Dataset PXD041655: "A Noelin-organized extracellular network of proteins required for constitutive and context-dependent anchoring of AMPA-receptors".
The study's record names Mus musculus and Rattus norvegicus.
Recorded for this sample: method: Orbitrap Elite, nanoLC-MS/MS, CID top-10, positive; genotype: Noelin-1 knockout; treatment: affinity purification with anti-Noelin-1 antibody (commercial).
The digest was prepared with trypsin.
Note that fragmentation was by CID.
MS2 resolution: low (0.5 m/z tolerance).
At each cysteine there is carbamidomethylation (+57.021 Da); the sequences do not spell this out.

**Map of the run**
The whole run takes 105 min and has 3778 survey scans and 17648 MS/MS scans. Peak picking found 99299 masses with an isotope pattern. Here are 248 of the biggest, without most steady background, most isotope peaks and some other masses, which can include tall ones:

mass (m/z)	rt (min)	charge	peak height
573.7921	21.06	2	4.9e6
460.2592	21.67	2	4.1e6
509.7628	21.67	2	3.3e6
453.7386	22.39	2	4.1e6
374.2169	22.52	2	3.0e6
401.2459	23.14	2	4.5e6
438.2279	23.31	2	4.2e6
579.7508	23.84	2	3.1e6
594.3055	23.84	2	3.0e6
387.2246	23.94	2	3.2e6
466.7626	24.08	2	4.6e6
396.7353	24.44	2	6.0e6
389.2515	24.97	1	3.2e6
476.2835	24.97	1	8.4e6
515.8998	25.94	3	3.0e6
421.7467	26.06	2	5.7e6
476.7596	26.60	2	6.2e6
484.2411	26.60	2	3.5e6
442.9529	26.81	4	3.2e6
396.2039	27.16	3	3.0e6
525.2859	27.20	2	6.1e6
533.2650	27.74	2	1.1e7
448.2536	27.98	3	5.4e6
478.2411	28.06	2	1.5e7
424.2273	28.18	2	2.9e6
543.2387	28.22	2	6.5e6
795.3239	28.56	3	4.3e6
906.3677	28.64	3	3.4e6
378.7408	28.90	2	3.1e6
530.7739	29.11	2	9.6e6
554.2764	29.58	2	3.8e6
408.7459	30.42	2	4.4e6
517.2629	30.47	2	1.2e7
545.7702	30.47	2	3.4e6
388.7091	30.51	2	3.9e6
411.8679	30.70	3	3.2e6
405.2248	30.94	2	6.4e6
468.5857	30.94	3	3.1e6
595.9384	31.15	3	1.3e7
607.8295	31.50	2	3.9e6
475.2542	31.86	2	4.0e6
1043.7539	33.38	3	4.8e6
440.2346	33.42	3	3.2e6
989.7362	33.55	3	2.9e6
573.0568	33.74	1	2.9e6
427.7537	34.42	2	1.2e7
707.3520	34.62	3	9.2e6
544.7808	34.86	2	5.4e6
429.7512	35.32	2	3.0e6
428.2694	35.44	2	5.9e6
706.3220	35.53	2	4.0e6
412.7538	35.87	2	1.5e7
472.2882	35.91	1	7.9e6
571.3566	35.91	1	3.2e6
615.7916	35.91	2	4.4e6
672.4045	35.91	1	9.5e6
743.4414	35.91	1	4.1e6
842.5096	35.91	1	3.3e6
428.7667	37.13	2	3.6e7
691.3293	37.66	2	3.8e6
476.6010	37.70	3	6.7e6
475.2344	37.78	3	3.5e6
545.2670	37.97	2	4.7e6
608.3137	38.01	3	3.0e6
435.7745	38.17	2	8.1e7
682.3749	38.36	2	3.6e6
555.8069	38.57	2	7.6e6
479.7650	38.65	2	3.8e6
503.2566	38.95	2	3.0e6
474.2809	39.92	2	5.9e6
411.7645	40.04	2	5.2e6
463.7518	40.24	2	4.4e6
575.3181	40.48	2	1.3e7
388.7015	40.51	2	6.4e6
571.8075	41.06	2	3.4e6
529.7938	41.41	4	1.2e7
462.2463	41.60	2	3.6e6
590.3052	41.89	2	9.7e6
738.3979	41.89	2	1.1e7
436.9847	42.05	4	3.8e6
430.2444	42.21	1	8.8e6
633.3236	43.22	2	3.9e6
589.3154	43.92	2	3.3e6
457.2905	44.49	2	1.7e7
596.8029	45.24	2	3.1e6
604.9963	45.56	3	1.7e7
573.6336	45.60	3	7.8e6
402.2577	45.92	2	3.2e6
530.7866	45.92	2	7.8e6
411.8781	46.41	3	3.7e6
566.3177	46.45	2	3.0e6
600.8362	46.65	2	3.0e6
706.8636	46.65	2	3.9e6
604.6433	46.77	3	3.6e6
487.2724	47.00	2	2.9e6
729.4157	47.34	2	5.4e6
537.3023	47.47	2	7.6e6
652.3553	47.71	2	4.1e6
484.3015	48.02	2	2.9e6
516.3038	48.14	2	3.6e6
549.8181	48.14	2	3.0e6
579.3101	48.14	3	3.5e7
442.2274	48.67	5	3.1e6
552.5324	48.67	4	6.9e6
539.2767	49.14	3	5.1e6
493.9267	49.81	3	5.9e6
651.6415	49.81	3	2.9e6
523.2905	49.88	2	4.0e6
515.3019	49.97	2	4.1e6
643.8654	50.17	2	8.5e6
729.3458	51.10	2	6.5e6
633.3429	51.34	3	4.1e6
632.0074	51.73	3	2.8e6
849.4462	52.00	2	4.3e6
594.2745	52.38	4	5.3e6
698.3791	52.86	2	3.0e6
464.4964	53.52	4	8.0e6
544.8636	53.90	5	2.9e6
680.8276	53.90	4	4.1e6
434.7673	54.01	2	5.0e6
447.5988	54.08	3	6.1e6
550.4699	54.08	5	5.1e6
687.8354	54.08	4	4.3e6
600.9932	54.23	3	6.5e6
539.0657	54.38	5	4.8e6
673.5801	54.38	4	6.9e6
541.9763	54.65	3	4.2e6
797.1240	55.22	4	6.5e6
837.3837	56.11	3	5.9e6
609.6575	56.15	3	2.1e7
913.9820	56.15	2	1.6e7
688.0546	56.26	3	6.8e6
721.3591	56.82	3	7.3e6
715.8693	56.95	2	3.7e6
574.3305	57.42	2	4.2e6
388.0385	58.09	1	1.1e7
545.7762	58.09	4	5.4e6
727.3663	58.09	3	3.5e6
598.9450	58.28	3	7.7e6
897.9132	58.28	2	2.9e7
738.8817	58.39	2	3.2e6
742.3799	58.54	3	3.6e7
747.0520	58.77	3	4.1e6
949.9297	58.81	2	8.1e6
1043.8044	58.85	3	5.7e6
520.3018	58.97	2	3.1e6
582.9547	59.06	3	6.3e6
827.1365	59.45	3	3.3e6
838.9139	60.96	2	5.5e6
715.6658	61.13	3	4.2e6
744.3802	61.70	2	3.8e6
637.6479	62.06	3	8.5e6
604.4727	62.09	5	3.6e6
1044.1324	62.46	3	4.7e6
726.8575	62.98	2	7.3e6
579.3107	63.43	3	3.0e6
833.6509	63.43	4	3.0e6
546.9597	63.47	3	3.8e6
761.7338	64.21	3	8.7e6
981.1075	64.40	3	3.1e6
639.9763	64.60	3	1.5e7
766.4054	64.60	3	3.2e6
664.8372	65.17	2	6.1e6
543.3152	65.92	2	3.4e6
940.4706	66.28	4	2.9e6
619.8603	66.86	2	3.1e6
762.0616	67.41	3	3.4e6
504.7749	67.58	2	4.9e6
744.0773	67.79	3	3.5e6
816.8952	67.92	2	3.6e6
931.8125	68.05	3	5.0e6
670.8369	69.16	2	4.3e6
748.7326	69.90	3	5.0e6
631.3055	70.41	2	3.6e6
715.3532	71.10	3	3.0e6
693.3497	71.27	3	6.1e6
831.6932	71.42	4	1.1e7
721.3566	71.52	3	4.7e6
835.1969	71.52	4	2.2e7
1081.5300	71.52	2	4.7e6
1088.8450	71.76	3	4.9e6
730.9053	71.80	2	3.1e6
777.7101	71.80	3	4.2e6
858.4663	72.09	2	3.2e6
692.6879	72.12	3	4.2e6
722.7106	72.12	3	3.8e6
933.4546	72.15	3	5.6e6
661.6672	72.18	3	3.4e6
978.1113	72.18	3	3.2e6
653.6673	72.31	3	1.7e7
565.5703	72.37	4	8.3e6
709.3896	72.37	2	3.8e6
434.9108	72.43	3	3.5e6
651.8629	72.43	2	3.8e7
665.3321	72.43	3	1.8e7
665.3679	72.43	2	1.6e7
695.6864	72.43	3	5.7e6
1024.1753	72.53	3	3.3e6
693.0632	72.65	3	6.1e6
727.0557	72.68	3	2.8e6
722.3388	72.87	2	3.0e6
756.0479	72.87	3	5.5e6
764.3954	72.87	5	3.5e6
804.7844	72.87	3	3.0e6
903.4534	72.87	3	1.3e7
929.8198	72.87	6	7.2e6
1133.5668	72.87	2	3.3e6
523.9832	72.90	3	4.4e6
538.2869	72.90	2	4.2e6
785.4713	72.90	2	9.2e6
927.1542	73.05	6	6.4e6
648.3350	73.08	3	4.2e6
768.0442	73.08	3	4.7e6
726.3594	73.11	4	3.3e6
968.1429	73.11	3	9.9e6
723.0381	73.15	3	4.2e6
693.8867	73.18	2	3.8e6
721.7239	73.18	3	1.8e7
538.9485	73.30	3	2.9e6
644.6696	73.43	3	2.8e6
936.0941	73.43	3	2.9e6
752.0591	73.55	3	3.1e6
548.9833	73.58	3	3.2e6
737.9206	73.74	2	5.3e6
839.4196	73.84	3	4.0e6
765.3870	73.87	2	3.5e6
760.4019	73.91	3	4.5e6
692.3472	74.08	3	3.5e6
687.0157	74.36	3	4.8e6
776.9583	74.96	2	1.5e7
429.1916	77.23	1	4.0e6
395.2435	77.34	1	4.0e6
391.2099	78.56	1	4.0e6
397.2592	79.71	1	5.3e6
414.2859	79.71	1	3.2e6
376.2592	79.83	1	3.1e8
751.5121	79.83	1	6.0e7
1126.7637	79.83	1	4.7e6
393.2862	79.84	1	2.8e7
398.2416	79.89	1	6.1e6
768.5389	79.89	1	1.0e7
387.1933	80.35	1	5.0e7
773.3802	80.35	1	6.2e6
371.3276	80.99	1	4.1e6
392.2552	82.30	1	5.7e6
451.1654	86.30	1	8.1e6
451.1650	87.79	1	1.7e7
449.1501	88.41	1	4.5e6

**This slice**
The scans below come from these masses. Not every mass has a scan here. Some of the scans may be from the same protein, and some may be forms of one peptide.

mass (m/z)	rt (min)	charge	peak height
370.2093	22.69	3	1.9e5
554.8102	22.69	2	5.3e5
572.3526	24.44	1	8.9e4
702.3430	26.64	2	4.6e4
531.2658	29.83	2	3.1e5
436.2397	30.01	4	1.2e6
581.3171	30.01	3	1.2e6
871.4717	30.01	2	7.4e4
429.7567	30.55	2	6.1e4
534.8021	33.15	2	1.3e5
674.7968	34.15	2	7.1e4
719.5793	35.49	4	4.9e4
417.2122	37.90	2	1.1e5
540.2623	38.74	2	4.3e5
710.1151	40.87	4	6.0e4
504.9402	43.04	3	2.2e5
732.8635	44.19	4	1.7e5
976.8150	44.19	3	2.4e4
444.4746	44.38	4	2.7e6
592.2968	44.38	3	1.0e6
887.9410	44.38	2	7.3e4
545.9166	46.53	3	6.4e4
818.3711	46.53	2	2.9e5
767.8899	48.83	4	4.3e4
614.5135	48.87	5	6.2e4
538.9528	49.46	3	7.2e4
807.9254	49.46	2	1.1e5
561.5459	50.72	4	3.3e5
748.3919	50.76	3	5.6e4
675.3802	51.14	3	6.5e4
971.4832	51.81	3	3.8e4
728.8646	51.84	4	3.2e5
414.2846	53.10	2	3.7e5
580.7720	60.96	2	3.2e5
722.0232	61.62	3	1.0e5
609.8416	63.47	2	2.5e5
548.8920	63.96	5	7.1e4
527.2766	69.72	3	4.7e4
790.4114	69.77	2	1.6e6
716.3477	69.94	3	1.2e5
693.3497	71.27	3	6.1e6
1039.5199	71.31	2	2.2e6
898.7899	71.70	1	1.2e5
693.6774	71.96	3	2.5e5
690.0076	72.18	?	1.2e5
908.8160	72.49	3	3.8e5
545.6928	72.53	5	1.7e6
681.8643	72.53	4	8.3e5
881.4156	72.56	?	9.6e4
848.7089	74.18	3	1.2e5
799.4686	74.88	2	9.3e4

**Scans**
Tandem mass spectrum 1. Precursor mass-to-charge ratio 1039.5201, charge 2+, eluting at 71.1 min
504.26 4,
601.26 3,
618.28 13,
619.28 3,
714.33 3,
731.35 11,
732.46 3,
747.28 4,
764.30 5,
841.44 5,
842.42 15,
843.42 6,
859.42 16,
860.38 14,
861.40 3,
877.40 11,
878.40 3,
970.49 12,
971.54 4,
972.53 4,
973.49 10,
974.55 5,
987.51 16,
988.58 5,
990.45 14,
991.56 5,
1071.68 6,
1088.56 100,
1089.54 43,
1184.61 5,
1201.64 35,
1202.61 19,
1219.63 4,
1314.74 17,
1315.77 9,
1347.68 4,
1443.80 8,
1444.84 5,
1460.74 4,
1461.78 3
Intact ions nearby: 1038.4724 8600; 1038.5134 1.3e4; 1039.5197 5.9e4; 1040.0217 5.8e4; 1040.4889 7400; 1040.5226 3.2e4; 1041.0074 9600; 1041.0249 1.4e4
Candidate sequences:
* YLNDEELITQQLNDLEK [99%]
Protein: SRC kinase signaling inhibitor 1 (Srcin1, Q9QWI6)
Peak annotations:
- 504.26: y4
- 731.35: y6
- 987.51: y8
- 1088.56: y9
- 1201.64: y10
- 1314.74: y11
- 1443.80: y12
- 764.30: b6
- 877.40: b7
- 990.45: b8
- 1219.63: b10
- 1347.68: b11
- 1460.74: b12
- 714.33: y6-NH3
- 841.44: y7-H2O
- 842.42: y7-NH3
- 970.49: y8-NH3
- 1184.61: y10-NH3
- 747.28: b6-NH3
- 973.49: b8-NH3
- 618.28: y5 or b5-NH3
- 859.42: y7 or b7-H2O
- 732.46: y6 M+1
- 843.42: y7-NH3 M+1
- 878.40: b7 M+1
- 971.54: y8-NH3 M+1
- 974.55: b8-NH3 M+1
- 988.58: y8 M+1
- 991.56: b8 M+1
- 1089.54: y9 M+1
- 1202.61: y10 M+1
- 1315.77: y11 M+1
- 1444.84: y12 M+1
- 1461.78: b12 M+1

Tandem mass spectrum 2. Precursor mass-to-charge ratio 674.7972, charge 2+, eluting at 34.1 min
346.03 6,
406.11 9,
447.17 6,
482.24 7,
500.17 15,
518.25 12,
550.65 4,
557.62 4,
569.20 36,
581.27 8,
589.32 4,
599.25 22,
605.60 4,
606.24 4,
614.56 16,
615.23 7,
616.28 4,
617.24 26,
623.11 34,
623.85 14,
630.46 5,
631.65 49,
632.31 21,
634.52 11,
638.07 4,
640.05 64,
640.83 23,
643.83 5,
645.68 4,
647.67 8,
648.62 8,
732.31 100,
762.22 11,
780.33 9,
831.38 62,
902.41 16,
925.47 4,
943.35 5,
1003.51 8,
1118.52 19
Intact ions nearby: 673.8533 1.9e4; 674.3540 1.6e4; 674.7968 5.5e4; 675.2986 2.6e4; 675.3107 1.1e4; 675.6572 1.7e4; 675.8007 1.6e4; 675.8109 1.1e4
Candidate sequences:
* TEDTGIYYCAR [99%]
Protein: Ig-like domain-containing protein (Ighv3-72l1, D4ACR1, Rattus norvegicus)
Peak annotations:
- 406.11: y3
- 569.20: y4
- 732.31: y5
- 902.41: y7
- 1003.51: y8
- 1118.52: y9
- 346.03: b3
- 447.17: b4
- 617.24: b6
- 780.33: b7
- 943.35: b8
- 615.23: y10-H2O 2+
- 599.25: b6-H2O
- 925.47: b8-H2O
- 589.32: a6

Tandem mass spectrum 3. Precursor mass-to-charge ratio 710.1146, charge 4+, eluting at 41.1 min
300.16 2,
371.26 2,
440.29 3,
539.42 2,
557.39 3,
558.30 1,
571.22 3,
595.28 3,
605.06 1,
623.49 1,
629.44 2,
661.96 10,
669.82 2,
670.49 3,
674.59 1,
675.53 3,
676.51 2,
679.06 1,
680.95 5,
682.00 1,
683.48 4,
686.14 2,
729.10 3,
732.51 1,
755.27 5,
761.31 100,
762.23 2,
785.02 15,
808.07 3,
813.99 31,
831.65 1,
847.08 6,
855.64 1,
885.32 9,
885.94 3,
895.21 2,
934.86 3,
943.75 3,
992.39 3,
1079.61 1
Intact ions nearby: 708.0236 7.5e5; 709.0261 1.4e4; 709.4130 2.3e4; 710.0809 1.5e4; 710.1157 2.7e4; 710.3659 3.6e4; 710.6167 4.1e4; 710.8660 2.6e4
Candidate sequences:
* LADVSAPSGGPPPPHSPYSGPPSR(+14.02)GSPVR [30%]
* other [70%]
Protein: SRC kinase signaling inhibitor 1 (Srcin1, Q9QWI6), if the peptide is right
Peak annotations:
- 686.14: y13 2+
- 943.75: y18 2+
- 992.39: y19 2+
- 661.96: y19 3+
- 680.95: y20 3+
- 761.31: y23 3+
- 785.02: y24 3+
- 813.99: y25 3+
- 885.32: y27 3+
- 557.39: b6
- 440.29: y4-H2O
- 885.94: y17-H2O 2+
- 558.30: b6 M+1

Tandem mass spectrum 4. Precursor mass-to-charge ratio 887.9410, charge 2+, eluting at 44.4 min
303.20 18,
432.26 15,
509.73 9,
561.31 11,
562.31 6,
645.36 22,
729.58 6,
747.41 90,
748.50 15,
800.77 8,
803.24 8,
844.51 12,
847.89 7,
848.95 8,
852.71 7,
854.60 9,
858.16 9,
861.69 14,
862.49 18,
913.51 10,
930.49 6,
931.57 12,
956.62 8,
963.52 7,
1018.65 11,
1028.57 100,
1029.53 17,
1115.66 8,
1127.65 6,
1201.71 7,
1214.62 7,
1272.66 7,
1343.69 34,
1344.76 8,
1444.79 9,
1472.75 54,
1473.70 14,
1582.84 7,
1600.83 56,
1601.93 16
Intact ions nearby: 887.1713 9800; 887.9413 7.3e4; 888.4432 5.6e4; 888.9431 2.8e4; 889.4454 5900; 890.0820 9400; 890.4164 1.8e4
Candidate sequences:
* AVSVEAAERDWEEKR [99%]
Protein: SRC kinase signaling inhibitor 1 (Srcin1, Q9QWI6)
Peak annotations:
- 303.20: y2
- 432.26: y3
- 561.31: y4
- 747.41: y5
- 862.49: y6
- 1018.65: y7
- 509.73: y7 2+
- 645.36: y10 2+
- 803.24: y13 2+
- 852.71: y14 2+
- 913.51: b9
- 1028.57: b10
- 1214.62: b11
- 1343.69: b12
- 1472.75: b13
- 1600.83: b14
- 844.51: y6-H2O
- 1201.71: y9-NH3
- 1272.66: y10-NH3
- 1582.84: b14-H2O
- 1444.79: a13
- 748.50: y5 M+1
- 1029.53: b10 M+1
- 1344.76: b12 M+1
- 1473.70: b13 M+1
- 1601.93: b14 M+1

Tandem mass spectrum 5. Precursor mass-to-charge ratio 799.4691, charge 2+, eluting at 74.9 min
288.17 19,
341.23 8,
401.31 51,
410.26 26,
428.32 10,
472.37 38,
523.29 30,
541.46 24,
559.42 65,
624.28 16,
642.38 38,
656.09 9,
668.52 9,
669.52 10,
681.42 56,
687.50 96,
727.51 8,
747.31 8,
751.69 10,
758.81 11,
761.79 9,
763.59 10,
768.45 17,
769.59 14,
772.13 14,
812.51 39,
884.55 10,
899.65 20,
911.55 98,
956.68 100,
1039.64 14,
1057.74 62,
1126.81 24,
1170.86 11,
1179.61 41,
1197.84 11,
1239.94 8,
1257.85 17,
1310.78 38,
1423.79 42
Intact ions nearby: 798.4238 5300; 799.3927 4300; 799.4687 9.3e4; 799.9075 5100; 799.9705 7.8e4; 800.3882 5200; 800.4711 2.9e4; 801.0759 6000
Candidate sequences:
* (+27.99)-QIASLTGLVQSALLR [90%]
Protein: SRC kinase signaling inhibitor 1 (Srcin1, Q9QWI6)
Peak annotations:
- 288.17: y2
- 401.31: y3
- 472.37: y4
- 559.42: y5
- 687.50: y6
- 899.65: y8
- 956.68: y9
- 1057.74: y10
- 1170.86: y11
- 1257.85: y12
- 341.23: b3
- 428.32: b4
- 642.38: b6
- 812.51: b8
- 911.55: b9
- 1039.64: b10
- 1126.81: b11
- 1197.84: b12
- 1310.78: b13
- 1423.79: b14
- 669.52: y6-H2O
- 768.45: y7-H2O
- 656.09: y13-H2O 2+
- 410.26: b4-H2O
- 523.29: b5-H2O
- 624.28: b6-H2O
- 681.42: b7-H2O
- 1179.61: b12-H2O
- 541.46: b5 or y5-H2O

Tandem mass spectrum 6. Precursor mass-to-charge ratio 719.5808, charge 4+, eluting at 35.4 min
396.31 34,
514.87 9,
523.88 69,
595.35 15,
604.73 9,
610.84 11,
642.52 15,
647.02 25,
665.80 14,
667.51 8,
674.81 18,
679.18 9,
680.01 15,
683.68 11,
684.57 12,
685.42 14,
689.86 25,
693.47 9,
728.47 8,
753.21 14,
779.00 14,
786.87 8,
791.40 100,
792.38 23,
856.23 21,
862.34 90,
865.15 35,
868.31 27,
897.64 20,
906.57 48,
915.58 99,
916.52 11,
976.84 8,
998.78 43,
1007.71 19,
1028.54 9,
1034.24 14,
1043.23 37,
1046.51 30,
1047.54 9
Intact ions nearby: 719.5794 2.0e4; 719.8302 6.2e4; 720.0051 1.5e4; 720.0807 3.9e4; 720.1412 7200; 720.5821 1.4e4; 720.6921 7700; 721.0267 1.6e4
Candidate sequences:
* GSEPETPSEKVEGSN(+0.98)GAATPSAPVCGSGSK [50%]
* other [50%]
Protein: SRC kinase signaling inhibitor 1 (Srcin1, Q9QWI6), if the peptide is right
Peak annotations:
- 595.35: y6
- 791.40: y8
- 396.31: y8 2+
- 862.34: y9
- 1046.51: y11
- 523.88: y11 2+
- 865.15: b18 2+
- 915.58: b19 2+
- 1007.71: b21 2+
- 1043.23: b22 2+
- 1028.54: y11-H2O
- 906.57: b19-H2O 2+
- 868.31: y27 3+ or y19 2+
- 792.38: y8 M+1
- 1047.54: y11 M+1

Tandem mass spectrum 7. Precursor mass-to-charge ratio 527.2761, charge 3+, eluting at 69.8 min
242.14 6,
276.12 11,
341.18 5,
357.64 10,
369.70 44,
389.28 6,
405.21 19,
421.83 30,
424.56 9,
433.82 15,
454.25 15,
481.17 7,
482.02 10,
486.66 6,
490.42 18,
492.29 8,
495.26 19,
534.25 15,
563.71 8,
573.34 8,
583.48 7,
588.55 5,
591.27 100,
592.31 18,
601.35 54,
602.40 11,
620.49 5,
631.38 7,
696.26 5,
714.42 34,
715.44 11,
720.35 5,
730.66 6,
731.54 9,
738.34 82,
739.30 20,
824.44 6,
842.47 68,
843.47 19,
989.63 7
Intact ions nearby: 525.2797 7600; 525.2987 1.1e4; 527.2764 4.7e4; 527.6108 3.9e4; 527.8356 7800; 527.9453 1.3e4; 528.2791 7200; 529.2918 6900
Candidate sequences:
* SPGVLFLQFGEETR [99%]
Protein: SRC kinase signaling inhibitor 1 (Srcin1, Q9QWI6)
Peak annotations:
- 276.12: y2
- 405.21: y3
- 534.25: y4
- 591.27: y5
- 738.34: y6
- 369.70: y6 2+
- 433.82: y7 2+
- 490.42: y8 2+
- 563.71: y9 2+
- 620.49: y10 2+
- 242.14: b3
- 341.18: b4
- 454.25: b5
- 601.35: b6
- 714.42: b7
- 357.64: b7 2+
- 842.47: b8
- 421.83: b8 2+
- 989.63: b9
- 495.26: b9 2+
- 588.55: b11 2+
- 720.35: y6-H2O
- 481.17: y8-H2O 2+
- 824.44: b8-H2O
- 573.34: a6 or y5-H2O
- 592.31: y5 M+1
- 602.40: b6 M+1
- 715.44: b7 M+1
- 739.30: y6 M+1
- 843.47: b8 M+1

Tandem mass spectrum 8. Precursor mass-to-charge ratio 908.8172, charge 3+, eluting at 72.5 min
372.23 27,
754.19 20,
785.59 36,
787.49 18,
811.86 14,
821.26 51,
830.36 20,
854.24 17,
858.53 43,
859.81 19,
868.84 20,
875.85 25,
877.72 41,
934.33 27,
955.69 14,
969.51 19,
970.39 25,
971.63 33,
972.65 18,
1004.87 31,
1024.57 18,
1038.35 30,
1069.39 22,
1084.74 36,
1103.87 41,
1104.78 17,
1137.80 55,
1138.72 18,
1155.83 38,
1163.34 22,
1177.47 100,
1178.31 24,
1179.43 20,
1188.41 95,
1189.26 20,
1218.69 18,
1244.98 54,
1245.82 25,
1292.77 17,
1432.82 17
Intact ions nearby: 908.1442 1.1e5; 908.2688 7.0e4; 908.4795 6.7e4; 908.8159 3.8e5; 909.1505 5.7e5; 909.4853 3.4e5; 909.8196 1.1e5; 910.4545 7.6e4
Candidate sequences:
* VHITHEVSSLDTLHALIAHMFPQK [99%]
Protein: SRC kinase signaling inhibitor 1 (Srcin1, Q9QWI6)
Peak annotations:
- 372.23: y3
- 787.49: y6
- 858.53: y7
- 971.63: y8
- 1084.74: y9
- 1155.83: y10
- 1292.77: y11
- 754.19: y13 2+
- 1004.87: y18 2+
- 1069.39: y19 2+
- 1137.80: y20 2+
- 1188.41: y21 2+
- 1244.98: y22 2+
- 830.36: y22 3+
- 1218.69: b11
- 1432.82: b13
- 785.59: b14 2+
- 821.26: b15 2+
- 877.72: b16 2+
- 934.33: b17 2+
- 969.51: b18 2+
- 1038.35: b19 2+
- 1177.47: b21 2+
- 1103.87: b20 2+ or b10
- 972.65: y8 M+1

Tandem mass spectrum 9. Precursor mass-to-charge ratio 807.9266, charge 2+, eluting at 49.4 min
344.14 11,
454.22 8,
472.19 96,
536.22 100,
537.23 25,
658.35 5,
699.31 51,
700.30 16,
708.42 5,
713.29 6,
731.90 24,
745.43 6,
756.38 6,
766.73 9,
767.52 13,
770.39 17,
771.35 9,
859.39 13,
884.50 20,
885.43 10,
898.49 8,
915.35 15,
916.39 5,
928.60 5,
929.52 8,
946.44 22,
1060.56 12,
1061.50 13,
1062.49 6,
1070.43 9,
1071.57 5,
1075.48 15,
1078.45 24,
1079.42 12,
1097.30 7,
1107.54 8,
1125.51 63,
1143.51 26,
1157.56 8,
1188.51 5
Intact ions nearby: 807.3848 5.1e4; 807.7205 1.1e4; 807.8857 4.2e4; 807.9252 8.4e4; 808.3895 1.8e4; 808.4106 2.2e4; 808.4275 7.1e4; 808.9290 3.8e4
Candidate sequences:
* IIAELESGGSSVPPMK [90%]
Protein: SRC kinase signaling inhibitor 1 (Srcin1, Q9QWI6)
Peak annotations:
- 472.19: y4
- 658.35: y6
- 745.43: y7
- 859.39: y9
- 946.44: y10
- 1075.48: y11
- 1188.51: y12
- 756.38: b7
- 1143.51: b12
- 454.22: y4-H2O
- 1125.51: b12-H2O

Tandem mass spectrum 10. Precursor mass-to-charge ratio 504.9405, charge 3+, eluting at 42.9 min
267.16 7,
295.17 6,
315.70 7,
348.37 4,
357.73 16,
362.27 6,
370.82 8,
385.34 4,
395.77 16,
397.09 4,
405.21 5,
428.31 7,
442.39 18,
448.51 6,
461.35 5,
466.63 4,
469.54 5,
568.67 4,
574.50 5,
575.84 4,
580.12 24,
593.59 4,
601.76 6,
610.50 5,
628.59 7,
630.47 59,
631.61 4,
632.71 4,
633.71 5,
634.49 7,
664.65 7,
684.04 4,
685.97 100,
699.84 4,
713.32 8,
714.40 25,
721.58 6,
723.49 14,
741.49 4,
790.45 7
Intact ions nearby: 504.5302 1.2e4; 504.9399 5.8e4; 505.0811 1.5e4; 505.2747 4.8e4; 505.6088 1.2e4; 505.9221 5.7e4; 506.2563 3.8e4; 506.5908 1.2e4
Candidate sequences:
* AAGGKPAGLCPLCLK [99%]
Protein: SRC kinase signaling inhibitor 1 (Srcin1, A0A140LHX7)
Peak annotations:
- 630.47: y5
- 790.45: y6
- 395.77: y6 2+
- 685.97: y13 2+
- 721.58: y14 2+
- 385.34: b5
- 610.50: b8
- 723.49: b9
- 362.27: b9 2+
- 442.39: b10 2+
- 684.04: b14 2+
- 631.61: y5 M+1

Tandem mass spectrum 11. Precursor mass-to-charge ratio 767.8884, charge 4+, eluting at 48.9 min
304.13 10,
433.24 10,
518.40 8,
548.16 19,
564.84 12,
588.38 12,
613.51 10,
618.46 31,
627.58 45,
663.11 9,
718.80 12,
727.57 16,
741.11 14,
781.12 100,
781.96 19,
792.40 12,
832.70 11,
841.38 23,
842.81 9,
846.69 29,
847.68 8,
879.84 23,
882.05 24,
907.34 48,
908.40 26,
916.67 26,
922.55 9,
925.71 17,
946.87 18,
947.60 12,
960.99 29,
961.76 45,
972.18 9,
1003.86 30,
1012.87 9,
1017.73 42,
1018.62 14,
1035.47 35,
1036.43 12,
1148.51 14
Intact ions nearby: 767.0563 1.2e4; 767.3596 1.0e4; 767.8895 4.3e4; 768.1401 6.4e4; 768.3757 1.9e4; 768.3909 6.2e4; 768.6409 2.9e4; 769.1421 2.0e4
Candidate sequences:
* RAVSEVVRPASTPPIMASAIKDEDDEER [99%]
Protein: SRC kinase signaling inhibitor 1 (Srcin1, Q9QWI6)
Peak annotations:
- 304.13: y2
- 433.24: y3
- 548.16: y4
- 663.11: y5
- 792.40: y6
- 907.34: y7
- 1035.47: y8
- 518.40: y8 2+
- 1148.51: y9
- 842.81: y23 3+
- 627.58: b12 2+
- 781.12: b15 2+
- 846.69: b16 2+
- 564.84: b16 3+
- 882.05: b17 2+
- 925.71: b18 2+
- 960.99: b19 2+
- 1017.73: b20 2+
- 841.38: b24 3+
- 916.67: b18-H2O 2+ or b26-H2O 3+
- 1036.43: y8 M+1

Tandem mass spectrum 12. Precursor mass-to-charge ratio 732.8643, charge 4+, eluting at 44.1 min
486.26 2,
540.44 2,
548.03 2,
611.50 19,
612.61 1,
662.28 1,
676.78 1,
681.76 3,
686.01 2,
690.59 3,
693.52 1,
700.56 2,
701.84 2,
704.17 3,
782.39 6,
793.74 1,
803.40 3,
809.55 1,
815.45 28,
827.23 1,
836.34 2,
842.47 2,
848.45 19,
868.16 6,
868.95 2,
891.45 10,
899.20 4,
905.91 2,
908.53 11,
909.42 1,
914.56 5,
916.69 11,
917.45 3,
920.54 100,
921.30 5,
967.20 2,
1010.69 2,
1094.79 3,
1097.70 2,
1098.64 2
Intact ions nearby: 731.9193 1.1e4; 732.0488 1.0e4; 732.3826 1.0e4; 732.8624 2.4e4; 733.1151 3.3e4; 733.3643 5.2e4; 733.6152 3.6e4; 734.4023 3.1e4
Candidate sequences:
* AVSEVVRPASTPPIM(+15.99)ASAIKDEDDEER [90%]
Protein: SRC kinase signaling inhibitor 1 (Srcin1, Q9QWI6)
Peak annotations:
- 868.16: y15 2+
- 916.69: y16 2+
- 611.50: y16 3+
- 1094.79: y20 2+
- 815.45: y22 3+
- 848.45: y23 3+
- 920.54: y25 3+

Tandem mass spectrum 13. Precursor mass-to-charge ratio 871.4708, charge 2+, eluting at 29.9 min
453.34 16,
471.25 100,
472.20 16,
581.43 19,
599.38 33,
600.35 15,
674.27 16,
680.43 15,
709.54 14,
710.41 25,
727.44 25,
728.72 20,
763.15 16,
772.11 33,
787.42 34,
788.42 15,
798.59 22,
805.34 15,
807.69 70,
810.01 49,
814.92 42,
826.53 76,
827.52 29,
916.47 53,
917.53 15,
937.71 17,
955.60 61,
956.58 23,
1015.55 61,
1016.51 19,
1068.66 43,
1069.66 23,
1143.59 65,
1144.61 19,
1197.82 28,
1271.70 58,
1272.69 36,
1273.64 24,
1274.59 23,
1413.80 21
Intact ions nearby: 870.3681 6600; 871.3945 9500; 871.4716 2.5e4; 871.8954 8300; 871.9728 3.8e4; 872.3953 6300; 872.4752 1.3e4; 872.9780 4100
Candidate sequences:
* KAESEELEVQKPQVK [99%]
Protein: SRC kinase signaling inhibitor 1 (Srcin1, Q9QWI6)
Peak annotations:
- 471.25: y4
- 599.38: y5
- 727.44: y6
- 826.53: y7
- 955.60: y8
- 1068.66: y9
- 1197.82: y10
- 1413.80: y12
- 772.11: y13 2+
- 807.69: y14 2+
- 674.27: b6
- 787.42: b7
- 916.47: b8
- 1015.55: b9
- 1143.59: b10
- 1271.70: b11
- 453.34: y4-H2O
- 581.43: y5-H2O
- 709.54: y6-H2O
- 710.41: y6-NH3
- 763.15: y13-H2O 2+
- 798.59: b14 2+ or y14-H2O 2+
- 472.20: y4 M+1
- 600.35: y5 M+1
- 788.42: b7 M+1
- 827.52: y7 M+1
- 917.53: b8 M+1
- 956.58: y8 M+1
- 1016.51: b9 M+1
- 1069.66: y9 M+1
- 1144.61: b10 M+1
- 1272.69: b11 M+1

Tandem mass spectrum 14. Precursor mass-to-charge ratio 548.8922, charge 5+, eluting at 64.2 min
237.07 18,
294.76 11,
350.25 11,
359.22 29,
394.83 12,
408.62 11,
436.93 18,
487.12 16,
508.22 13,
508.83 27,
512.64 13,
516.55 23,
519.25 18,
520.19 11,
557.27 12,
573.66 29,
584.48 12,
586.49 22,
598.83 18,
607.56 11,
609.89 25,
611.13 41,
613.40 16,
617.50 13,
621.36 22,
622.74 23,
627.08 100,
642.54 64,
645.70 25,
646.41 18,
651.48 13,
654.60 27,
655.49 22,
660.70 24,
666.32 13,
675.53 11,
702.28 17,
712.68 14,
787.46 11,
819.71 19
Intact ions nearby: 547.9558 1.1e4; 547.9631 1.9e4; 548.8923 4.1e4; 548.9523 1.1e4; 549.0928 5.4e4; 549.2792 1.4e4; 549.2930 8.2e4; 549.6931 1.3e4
Candidate sequences:
* VHITHEVSSLDTLHALIAHM(+15.99)FPQK [98%]
Protein: SRC kinase signaling inhibitor 1 (Srcin1, Q9QWI6)
Peak annotations:
- 519.25: y4
- 666.32: y5
- 586.49: y10 2+
- 819.71: y14 2+
- 642.54: y17 3+
- 237.07: b2
- 350.25: b3
- 294.76: b5 2+
- 359.22: b6 2+
- 609.89: b11 2+
- 660.70: b12 2+

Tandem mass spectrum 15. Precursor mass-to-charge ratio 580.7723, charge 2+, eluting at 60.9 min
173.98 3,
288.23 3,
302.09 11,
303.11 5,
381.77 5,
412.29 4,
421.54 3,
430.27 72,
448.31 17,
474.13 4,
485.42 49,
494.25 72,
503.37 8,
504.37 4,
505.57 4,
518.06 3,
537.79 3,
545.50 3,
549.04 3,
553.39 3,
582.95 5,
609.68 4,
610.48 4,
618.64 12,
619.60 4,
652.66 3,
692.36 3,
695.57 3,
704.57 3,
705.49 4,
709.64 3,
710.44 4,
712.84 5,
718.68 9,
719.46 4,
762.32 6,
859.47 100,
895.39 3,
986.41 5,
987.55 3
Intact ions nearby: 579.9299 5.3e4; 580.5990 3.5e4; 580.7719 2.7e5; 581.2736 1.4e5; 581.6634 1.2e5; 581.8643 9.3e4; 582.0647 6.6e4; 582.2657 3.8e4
Candidate sequences:
* (+42.01)-MQPWQCLR [99%]
Protein: SRC kinase signaling inhibitor 1 (Srcin1, Q9QWI6)
Peak annotations:
- 288.23: y2
- 448.31: y3
- 762.32: y5
- 381.77: y5 2+
- 859.47: y6
- 494.25: y7 2+
- 173.98: b1
- 302.09: b2
- 986.41: b7
- 430.27: y6 2+ or y3-H2O

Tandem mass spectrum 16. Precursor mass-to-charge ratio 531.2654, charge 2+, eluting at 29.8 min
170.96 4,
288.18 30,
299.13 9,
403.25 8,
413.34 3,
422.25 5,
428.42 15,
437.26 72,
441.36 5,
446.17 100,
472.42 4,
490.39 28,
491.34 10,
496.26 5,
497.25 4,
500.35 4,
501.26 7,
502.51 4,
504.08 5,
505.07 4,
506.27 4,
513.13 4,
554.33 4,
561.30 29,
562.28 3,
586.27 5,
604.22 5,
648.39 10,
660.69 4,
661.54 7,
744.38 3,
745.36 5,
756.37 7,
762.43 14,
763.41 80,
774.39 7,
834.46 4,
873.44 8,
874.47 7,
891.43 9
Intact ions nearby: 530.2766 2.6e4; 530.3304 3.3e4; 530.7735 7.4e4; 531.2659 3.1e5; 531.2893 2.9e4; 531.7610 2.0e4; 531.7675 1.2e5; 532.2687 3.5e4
Candidate sequences:
* GLQN(+0.98)SASDLR [90%]
* GLQ(+0.98)NSASDLR [5%]
Positional isomers that this scan does not fully resolve.
Protein: SRC kinase signaling inhibitor 1 (Srcin1, Q9QWI6)
Peak annotations (first sequence):
- 288.18: y2
- 403.25: y3
- 490.39: y4
- 561.30: y5
- 648.39: y6
- 763.41: y7
- 891.43: y8
- 446.17: y8 2+
- 299.13: b3
- 501.26: b5
- 774.39: b8
- 745.36: y7-H2O
- 873.44: y8-H2O
- 437.26: y8-H2O 2+
- 554.33: b6-H2O
- 756.37: b8-H2O
- 491.34: y4 M+1
- 562.28: y5 M+1

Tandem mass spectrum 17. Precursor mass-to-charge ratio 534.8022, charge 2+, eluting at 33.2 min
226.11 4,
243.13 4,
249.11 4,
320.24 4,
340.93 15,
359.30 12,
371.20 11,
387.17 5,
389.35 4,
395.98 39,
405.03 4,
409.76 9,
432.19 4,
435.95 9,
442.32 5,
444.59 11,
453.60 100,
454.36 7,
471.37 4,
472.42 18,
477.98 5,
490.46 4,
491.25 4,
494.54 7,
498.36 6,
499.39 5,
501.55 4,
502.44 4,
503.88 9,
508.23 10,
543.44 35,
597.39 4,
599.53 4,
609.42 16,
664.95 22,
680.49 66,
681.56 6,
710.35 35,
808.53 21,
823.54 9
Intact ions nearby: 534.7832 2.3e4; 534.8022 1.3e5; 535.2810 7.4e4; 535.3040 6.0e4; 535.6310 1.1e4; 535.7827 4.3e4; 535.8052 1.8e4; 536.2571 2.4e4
Candidate sequences:
* YPQHALALR [99%]
Protein: SRC kinase signaling inhibitor 1 (Srcin1, Q9QWI6)
Peak annotations:
- 359.30: y3
- 472.42: y4
- 543.44: y5
- 680.49: y6
- 340.93: y6 2+
- 808.53: y7
- 453.60: y8 2+
- 389.35: b3
- 597.39: b5
- 710.35: b6
- 243.13: b2-H2O
- 371.20: b3-H2O
- 508.23: b4-H2O
- 498.36: a4
- 681.56: y6 M+1

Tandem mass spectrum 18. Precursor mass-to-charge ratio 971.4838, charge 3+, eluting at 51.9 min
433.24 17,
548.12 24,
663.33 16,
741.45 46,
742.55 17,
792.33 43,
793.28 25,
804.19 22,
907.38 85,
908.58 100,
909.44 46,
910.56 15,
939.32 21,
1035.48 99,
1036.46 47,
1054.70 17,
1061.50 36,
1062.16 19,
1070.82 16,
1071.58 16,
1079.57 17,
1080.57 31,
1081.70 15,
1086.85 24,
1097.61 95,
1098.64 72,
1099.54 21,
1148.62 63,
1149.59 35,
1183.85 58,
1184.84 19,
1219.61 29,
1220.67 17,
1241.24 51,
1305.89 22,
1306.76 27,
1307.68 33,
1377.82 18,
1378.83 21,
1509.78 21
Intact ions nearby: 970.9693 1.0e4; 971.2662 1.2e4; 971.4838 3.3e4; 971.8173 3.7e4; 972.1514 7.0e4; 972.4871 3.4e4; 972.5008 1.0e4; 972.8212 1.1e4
Compared with scan 11, the neutral mass is about 156.09 Da lighter. The peaks in common include scan 11's y3, y5, y6, y7, y8 and y9. Shifted by that mass, divided by the ion's charge: that scan's b17 2+ to 804.19 (b16 2+ here), b20 2+ to 939.32 (b19 2+ here).
Candidate sequences:
* AVSEVVRPASTPPIMASAIKDEDDEER [99%]
Protein: SRC kinase signaling inhibitor 1 (Srcin1, Q9QWI6)
Peak annotations:
- 433.24: y3
- 663.33: y5
- 792.33: y6
- 907.38: y7
- 1035.48: y8
- 1148.62: y9
- 1219.61: y10
- 1306.76: y11
- 1377.82: y12
- 908.58: y16 2+
- 1086.85: y20 2+
- 741.45: b7
- 1097.61: b11
- 804.19: b16 2+
- 939.32: b19 2+
- 1061.50: b21 2+
- 1079.57: b11-H2O
- 1080.57: b11-NH3
- 742.55: b7 M+1
- 793.28: y6 M+1
- 1036.46: y8 M+1
- 1081.70: b11-NH3 M+1
- 1098.64: b11 M+1
- 1149.59: y9 M+1
- 1220.67: y10 M+1

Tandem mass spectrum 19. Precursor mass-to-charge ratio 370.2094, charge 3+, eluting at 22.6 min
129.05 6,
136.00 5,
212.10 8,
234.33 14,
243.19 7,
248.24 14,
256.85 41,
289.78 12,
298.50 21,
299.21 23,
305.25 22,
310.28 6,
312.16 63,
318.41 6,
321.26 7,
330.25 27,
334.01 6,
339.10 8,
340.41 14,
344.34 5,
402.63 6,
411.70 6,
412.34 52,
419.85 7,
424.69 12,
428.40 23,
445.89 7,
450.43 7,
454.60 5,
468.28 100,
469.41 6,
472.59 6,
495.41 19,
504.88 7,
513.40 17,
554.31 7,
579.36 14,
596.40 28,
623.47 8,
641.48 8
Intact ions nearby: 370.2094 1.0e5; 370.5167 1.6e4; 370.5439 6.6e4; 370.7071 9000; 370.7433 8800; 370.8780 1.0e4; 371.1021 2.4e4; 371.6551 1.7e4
Candidate sequences:
* RAALTQYSAK [99%]
Protein: SRC kinase signaling inhibitor 1 (Srcin1, Q9QWI6)
Peak annotations:
- 305.25: y3
- 468.28: y4
- 596.40: y5
- 299.21: b3
- 412.34: b4
- 513.40: b5
- 641.48: b6
- 321.26: b6 2+
- 579.36: y5-NH3
- 289.78: y5-H2O 2+
- 340.41: y6-H2O 2+
- 495.41: b5-H2O
- 248.24: b5-H2O 2+
- 623.47: b6-H2O
- 312.16: b6-H2O 2+
- 469.41: y4 M+1

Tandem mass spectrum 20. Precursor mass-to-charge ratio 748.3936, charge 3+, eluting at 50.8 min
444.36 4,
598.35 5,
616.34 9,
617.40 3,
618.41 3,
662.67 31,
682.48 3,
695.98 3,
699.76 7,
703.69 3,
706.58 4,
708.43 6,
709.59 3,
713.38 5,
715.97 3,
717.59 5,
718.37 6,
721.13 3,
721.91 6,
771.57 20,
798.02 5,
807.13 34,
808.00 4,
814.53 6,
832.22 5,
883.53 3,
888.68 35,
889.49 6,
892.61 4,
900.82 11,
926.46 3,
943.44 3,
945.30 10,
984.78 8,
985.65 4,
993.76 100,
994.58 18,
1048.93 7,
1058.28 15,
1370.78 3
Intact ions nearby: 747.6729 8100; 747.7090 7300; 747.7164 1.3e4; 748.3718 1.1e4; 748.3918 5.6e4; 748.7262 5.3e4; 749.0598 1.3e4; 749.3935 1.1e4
Candidate sequences:
* KEPLYAAFPGSHLTN(+0.98)GDLRR [95%]
Protein: SRC kinase signaling inhibitor 1 (Srcin1, Q9QWI6)
Peak annotations:
- 616.34: y5
- 832.22: y7
- 945.30: y8
- 771.57: y14 2+
- 807.13: y15 2+
- 888.68: y16 2+
- 993.76: y18 2+
- 1058.28: y19 2+
- 814.53: b15 2+
- 900.82: b17 2+
- 1048.93: y19-H2O 2+
- 662.67: y12 2+ or y18 3+
- 984.78: y18-H2O 2+ or y18-NH3 2+
- 617.40: y5 M+1

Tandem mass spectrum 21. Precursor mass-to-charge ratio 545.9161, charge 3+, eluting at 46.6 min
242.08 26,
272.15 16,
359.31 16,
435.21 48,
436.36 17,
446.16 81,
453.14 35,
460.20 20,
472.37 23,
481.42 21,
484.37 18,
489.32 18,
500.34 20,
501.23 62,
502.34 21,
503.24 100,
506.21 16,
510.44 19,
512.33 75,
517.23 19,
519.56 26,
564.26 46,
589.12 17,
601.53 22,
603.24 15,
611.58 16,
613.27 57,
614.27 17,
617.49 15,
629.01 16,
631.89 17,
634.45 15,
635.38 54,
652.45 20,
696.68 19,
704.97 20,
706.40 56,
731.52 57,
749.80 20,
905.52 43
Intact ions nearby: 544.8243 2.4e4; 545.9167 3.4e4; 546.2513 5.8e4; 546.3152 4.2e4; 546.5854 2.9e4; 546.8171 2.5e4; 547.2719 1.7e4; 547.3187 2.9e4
Candidate sequences:
* SSPPMLSADDAEYPR [99%]
Protein: SRC kinase signaling inhibitor 1 (Srcin1, Q9QWI6)
Peak annotations:
- 435.21: y3
- 564.26: y4
- 635.38: y5
- 512.33: y9 2+
- 634.45: y11 2+
- 500.34: b5
- 613.27: b6
- 501.23: b10 2+
- 601.53: b12 2+
- 272.15: y2 or b3
- 731.52: y13 2+ or b14 2+
- 436.36: y3 M+1
- 614.27: b6 M+1

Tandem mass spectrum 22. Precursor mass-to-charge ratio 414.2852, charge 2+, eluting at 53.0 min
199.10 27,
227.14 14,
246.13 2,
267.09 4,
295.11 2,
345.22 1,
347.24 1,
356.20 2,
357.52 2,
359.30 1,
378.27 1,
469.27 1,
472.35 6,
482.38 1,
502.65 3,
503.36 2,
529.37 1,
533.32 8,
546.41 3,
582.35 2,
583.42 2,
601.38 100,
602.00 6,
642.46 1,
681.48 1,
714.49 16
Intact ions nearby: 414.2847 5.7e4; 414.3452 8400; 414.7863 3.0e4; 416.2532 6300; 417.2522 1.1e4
Candidate sequences:
* LIELLVK [99%]
Protein: Tetratricopeptide repeat and ankyrin repeat containing 1 (Trank1, D3ZSG2, Rattus norvegicus)
Peak annotations:
- 246.13: y2
- 472.35: y4
- 601.38: y5
- 714.49: y6
- 227.14: b2
- 469.27: b4
- 582.35: b5
- 681.48: b6
- 583.42: y5-H2O
- 199.10: a2

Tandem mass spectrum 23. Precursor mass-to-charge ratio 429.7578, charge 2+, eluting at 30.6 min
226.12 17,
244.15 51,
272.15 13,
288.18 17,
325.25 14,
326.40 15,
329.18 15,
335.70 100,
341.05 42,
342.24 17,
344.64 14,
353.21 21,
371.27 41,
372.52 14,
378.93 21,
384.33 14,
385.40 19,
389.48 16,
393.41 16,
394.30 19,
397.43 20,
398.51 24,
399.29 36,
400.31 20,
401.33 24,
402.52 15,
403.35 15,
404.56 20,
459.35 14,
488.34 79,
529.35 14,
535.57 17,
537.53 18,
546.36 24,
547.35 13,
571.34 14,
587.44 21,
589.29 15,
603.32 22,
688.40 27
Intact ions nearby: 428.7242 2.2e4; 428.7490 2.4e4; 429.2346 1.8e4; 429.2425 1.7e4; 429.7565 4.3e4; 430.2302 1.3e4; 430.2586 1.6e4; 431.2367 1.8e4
Candidate sequences: unassigned

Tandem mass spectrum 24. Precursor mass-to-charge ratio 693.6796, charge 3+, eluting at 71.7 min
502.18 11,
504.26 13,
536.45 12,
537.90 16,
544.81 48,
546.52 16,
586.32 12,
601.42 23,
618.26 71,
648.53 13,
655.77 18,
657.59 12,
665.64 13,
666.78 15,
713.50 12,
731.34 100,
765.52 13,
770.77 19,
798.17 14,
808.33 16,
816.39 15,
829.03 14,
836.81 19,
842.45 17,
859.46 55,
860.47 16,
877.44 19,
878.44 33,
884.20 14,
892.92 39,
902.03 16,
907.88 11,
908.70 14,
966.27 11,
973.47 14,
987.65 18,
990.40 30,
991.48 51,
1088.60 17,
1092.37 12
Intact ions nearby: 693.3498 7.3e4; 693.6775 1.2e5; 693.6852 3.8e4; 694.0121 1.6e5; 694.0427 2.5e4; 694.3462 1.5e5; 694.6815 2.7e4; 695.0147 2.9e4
Compared with scan 1, this peptide measures about 0.99 Da heavier. The peaks in common include that scan's y4, y8 and y9.
Candidate sequences:
* YLN(+0.98)DEELITQQLNDLEK [90%]
Protein: SRC kinase signaling inhibitor 1 (Srcin1, Q9QWI6)
Peak annotations:
- 504.26: y4
- 618.26: y5
- 859.46: y7
- 987.65: y8
- 1088.60: y9
- 544.81: y9 2+
- 902.03: y15 2+
- 878.44: b7
- 991.48: b8
- 1092.37: b9
- 842.45: y7-NH3
- 973.47: b8-H2O
- 537.90: b9-H2O 2+
- 731.34: y6 or b12 2+
- 860.47: y7 M+1

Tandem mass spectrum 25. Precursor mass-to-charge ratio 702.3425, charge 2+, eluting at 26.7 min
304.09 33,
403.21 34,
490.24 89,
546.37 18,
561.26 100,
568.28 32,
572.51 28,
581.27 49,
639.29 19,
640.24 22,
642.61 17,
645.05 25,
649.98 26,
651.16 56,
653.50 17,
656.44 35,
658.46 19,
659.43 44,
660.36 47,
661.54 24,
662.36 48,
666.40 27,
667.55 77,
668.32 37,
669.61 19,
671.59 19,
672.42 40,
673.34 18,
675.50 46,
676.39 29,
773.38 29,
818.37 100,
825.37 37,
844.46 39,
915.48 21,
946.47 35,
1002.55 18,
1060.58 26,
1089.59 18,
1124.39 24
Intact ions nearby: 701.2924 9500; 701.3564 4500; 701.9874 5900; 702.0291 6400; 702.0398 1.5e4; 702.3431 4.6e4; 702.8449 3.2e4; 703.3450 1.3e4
Candidate sequences:
* GQESSAALNGEVNK [90%]
* ELTNQQEASVER [5%]
The evidence is split between these peptides.
Protein: RIKEN cDNA D430041D05 gene (D430041D05Rik, A0A2R8VKG2)
Peak annotations (first sequence):
- 546.37: y5
- 660.36: y6
- 773.38: y7
- 844.46: y8
- 1002.55: y10
- 1089.59: y11
- 915.48: y9 or b10
- 661.54: y6 M+1

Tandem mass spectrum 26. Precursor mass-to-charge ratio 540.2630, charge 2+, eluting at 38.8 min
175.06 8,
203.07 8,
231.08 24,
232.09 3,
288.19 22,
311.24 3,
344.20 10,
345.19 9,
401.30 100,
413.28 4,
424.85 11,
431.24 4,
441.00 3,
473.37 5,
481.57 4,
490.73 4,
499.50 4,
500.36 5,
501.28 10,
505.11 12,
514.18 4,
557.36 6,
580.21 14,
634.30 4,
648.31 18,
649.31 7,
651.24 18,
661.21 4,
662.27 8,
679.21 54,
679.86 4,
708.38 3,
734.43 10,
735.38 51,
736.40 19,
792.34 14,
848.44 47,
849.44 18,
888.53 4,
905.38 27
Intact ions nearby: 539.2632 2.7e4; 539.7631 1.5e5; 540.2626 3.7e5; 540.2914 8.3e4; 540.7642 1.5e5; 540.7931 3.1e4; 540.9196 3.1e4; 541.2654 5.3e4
Candidate sequences:
* ETLSSGCGLR [99%]
Protein: Neurotrypsin (Prss12, G3V801, Rattus norvegicus)
Peak annotations:
- 175.06: y1
- 288.19: y2
- 345.19: y3
- 505.11: y4
- 849.44: y8
- 231.08: b2
- 344.20: b3
- 431.24: b4
- 735.38: b7
- 792.34: b8
- 905.38: b9
- 413.28: b4-H2O
- 500.36: b5-H2O
- 557.36: b6-H2O
- 203.07: a2

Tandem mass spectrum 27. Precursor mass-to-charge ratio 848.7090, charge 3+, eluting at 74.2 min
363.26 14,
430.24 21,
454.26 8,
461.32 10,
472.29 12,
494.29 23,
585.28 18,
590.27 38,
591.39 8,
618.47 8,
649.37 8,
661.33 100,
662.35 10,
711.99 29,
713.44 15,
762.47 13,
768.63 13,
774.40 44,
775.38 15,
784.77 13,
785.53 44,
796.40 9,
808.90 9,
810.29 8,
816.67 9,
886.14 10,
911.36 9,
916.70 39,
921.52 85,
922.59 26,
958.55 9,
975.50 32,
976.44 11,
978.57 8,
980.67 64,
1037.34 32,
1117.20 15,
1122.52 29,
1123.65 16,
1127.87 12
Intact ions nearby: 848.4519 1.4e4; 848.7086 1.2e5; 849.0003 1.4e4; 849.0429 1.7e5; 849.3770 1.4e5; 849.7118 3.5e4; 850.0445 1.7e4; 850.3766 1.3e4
Candidate sequences:
* (-17.03)-QVTCLQDFFGDDDVFIACGPEK [99%]
Protein: Serine/threonine-protein kinase DCLK2 (Dclk2, Q6PGN3)
Peak annotations:
- 430.24: y4
- 590.27: y5
- 661.33: y6
- 774.40: y7
- 921.52: y8
- 461.32: y8 2+
- 711.99: y13 2+
- 785.53: y14 2+
- 916.70: y16 2+
- 980.67: y17 2+
- 1037.34: y18 2+
- 1117.20: y19 2+
- 472.29: b4
- 585.28: b5
- 713.44: b6
- 975.50: b8
- 1122.52: b9
- 886.14: b15 2+
- 454.26: b4-H2O
- 810.29: b7-H2O
- 591.39: y5 M+1
- 662.35: y6 M+1
- 775.38: y7 M+1
- 922.59: y8 M+1
- 976.44: b8 M+1
- 1123.65: b9 M+1

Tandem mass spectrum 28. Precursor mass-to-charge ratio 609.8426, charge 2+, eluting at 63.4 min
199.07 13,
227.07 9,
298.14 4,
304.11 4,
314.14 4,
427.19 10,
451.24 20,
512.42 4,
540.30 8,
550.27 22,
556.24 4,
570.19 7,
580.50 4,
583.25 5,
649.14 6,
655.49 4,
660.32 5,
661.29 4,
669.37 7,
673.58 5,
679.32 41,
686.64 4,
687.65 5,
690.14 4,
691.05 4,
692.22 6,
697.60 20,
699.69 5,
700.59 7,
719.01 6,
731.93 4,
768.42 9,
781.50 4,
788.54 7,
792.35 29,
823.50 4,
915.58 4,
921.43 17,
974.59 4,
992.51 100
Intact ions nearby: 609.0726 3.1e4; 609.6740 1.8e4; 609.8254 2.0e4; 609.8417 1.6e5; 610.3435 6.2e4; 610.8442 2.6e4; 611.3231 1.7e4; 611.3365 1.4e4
Candidate sequences:
* IIAELEVFER [99%]
Protein: a variant or close relative of SRC kinase signaling inhibitor 1 (Srcin1, Q9QWI6)
Peak annotations:
- 304.11: y2
- 451.24: y3
- 550.27: y4
- 679.32: y5
- 792.35: y6
- 921.43: y7
- 992.51: y8
- 227.07: b2
- 298.14: b3
- 427.19: b4
- 540.30: b5
- 669.37: b6
- 768.42: b7
- 915.58: b8
- 974.59: y8-H2O
- 199.07: a2

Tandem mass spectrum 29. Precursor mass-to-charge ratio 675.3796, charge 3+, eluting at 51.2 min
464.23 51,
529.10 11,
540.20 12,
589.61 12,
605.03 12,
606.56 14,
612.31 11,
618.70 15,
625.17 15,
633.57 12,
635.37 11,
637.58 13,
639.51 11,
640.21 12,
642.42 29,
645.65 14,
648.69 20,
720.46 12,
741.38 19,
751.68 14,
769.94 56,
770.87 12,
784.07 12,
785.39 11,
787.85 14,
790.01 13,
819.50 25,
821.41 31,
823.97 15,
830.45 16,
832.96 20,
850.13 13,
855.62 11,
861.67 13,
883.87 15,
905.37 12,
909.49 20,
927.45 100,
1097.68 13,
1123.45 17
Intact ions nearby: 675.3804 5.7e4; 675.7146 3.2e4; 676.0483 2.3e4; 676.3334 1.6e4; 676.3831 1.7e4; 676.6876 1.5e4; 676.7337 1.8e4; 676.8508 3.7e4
Relative to scan 18, this peptide measures about 888.31 Da lighter. Shared peaks include that scan's b7. Moved by the same mass, divided by the ion's charge: that scan's y16 2+ to 464.23 (y9 2+ here), y20 2+ to 642.42 (y13 2+ here).
Candidate sequences:
* AVSEVVRPASTPPIMASAIK [90%]
Protein: SRC kinase signaling inhibitor 1 (Srcin1, Q9QWI6)
Peak annotations:
- 830.45: y8
- 464.23: y9 2+
- 642.42: y13 2+
- 720.46: y14 2+
- 769.94: y15 2+
- 819.50: y16 2+
- 741.38: b7
- 909.49: b9
- 821.41: b8-NH3
- 927.45: y9 or y18 2+

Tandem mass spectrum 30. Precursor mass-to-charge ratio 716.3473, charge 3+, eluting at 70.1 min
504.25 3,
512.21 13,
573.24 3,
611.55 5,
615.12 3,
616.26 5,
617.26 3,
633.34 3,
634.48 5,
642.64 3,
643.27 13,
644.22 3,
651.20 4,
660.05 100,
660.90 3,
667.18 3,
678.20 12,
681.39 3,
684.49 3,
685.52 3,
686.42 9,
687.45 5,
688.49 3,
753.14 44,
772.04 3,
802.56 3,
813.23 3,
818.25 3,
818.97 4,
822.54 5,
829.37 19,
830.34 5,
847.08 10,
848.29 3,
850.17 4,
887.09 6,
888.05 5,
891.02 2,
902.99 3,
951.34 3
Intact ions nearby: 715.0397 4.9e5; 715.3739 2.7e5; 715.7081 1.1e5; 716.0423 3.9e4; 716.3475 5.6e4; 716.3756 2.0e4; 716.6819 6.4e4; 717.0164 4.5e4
Candidate sequences:
* (-17.03)-QVDEGMWPPPNNLLNQSPK [90%]
Protein: SRC kinase signaling inhibitor 1 (Srcin1, Q9QWI6)
Peak annotations:
- 573.24: y5
- 686.42: y6
- 660.05: y12 2+
- 753.14: y13 2+
- 847.08: y15 2+
- 643.27: b6
- 829.37: b7
- 512.21: b5 or b9 2+
- 644.22: b6 M+1
- 687.45: y6 M+1
- 830.34: b7 M+1

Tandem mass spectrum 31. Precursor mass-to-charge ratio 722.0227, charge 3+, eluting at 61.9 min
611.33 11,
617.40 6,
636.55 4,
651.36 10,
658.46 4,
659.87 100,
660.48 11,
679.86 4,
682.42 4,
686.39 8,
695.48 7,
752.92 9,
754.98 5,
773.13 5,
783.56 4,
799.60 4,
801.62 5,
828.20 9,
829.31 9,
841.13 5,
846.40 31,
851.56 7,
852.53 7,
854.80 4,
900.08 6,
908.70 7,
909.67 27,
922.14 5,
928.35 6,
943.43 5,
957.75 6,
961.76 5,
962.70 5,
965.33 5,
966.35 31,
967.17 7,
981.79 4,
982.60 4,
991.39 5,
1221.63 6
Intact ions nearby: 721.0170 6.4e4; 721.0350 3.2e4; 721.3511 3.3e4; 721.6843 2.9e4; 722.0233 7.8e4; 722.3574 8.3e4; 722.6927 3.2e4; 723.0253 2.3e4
Compared with scan 30, the neutral mass is about 17.03 Da heavier. Recurring here: that scan's y6, y12 2+ and y13 2+. Moved by the same mass: that scan's b7 to 846.40.
Candidate sequences:
* QVDEGMWPPPNNLLNQSPK [90%]
Protein: SRC kinase signaling inhibitor 1 (Srcin1, Q9QWI6)
Peak annotations:
- 686.39: y6
- 799.60: y7
- 1221.63: y11
- 611.33: y11 2+
- 659.87: y12 2+
- 752.92: y13 2+
- 846.40: b7
- 943.43: b8
- 829.31: b7-NH3

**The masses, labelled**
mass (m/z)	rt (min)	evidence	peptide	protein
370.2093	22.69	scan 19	RAALTQYSAK	Srcin1
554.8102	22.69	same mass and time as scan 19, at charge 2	RAALTQYSAK	Srcin1
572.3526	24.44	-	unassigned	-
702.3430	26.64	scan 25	GQESSAALNGEVNK	RIKEN cDNA D430041D05 gene (A0A2R8VKG2)
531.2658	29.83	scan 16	GLQN(+0.98)SASDLR (site uncertain)	Srcin1
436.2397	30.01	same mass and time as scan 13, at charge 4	KAESEELEVQKPQVK	Srcin1
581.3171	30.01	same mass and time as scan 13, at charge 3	KAESEELEVQKPQVK	Srcin1
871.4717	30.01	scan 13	KAESEELEVQKPQVK	Srcin1
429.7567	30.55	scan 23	unassigned	-
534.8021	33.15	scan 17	YPQHALALR	Srcin1
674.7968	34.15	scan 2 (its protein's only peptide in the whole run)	TEDTGIYYCAR	Ighv3-72l1 (rests on one peptide)
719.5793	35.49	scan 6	GSEPETPSEKVEGSN(+0.98)GAATPSAPVCGSGSK (uncertain)	Srcin1, if the peptide is right
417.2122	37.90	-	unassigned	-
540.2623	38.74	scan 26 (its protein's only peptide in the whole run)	ETLSSGCGLR	Prss12 (rests on one peptide)
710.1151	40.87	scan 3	LADVSAPSGGPPPPHSPYSGPPSR(+14.02)GSPVR (only a guess)	Srcin1, if the peptide is right
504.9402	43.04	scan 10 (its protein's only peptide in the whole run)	AAGGKPAGLCPLCLK	Srcin1 (rests on one peptide)
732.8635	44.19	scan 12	AVSEVVRPASTPPIM(+15.99)ASAIKDEDDEER	Srcin1
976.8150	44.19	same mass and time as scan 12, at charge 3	AVSEVVRPASTPPIM(+15.99)ASAIKDEDDEER	Srcin1
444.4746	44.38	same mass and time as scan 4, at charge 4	AVSVEAAERDWEEKR	Srcin1
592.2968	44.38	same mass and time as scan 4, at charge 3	AVSVEAAERDWEEKR	Srcin1
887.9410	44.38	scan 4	AVSVEAAERDWEEKR	Srcin1
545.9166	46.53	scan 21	SSPPMLSADDAEYPR	Srcin1
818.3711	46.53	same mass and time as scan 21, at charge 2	SSPPMLSADDAEYPR	Srcin1
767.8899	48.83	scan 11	RAVSEVVRPASTPPIMASAIKDEDDEER	Srcin1
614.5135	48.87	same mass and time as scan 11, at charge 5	RAVSEVVRPASTPPIMASAIKDEDDEER	Srcin1
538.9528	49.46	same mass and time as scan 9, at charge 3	IIAELESGGSSVPPMK	Srcin1
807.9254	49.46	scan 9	IIAELESGGSSVPPMK	Srcin1
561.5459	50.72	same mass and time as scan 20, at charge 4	KEPLYAAFPGSHLTN(+0.98)GDLRR	Srcin1
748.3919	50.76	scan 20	KEPLYAAFPGSHLTN(+0.98)GDLRR	Srcin1
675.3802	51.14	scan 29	AVSEVVRPASTPPIMASAIK	Srcin1
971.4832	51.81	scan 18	AVSEVVRPASTPPIMASAIKDEDDEER	Srcin1
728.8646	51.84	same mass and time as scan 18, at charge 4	AVSEVVRPASTPPIMASAIKDEDDEER	Srcin1
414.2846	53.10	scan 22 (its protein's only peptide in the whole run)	LIELLVK	Trank1 (rests on one peptide)
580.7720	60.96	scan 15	(+42.01)-MQPWQCLR	Srcin1
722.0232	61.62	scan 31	QVDEGMWPPPNNLLNQSPK	Srcin1
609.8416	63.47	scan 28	IIAELEVFER	a variant or close relative of Srcin1
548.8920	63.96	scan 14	VHITHEVSSLDTLHALIAHM(+15.99)FPQK	Srcin1
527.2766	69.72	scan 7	SPGVLFLQFGEETR	Srcin1
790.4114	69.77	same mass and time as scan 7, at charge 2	SPGVLFLQFGEETR	Srcin1
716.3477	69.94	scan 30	(-17.03)-QVDEGMWPPPNNLLNQSPK	Srcin1
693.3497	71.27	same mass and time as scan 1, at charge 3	YLNDEELITQQLNDLEK	Srcin1
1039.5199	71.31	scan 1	YLNDEELITQQLNDLEK	Srcin1
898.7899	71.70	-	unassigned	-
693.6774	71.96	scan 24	YLN(+0.98)DEELITQQLNDLEK	Srcin1
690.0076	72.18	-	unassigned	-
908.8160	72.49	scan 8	VHITHEVSSLDTLHALIAHMFPQK	Srcin1
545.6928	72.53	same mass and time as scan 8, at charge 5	VHITHEVSSLDTLHALIAHMFPQK	Srcin1
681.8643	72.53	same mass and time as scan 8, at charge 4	VHITHEVSSLDTLHALIAHMFPQK	Srcin1
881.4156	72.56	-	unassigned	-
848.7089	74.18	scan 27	(-17.03)-QVTCLQDFFGDDDVFIACGPEK	Dclk2
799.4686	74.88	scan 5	(+27.99)-QIASLTGLVQSALLR	Srcin1

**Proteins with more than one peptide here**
- Scans 1, 4, 5, 7, 8, 9, 11, 12, 13, 14, 15, 16, 17, 18, 19, 20, 21, 24, 28, 29, 30 and 31: 18 peptides of SRC kinase signaling inhibitor 1 (Srcin1, Q9QWI6) or of its close relatives. Scans 3 and 6 may belong here too.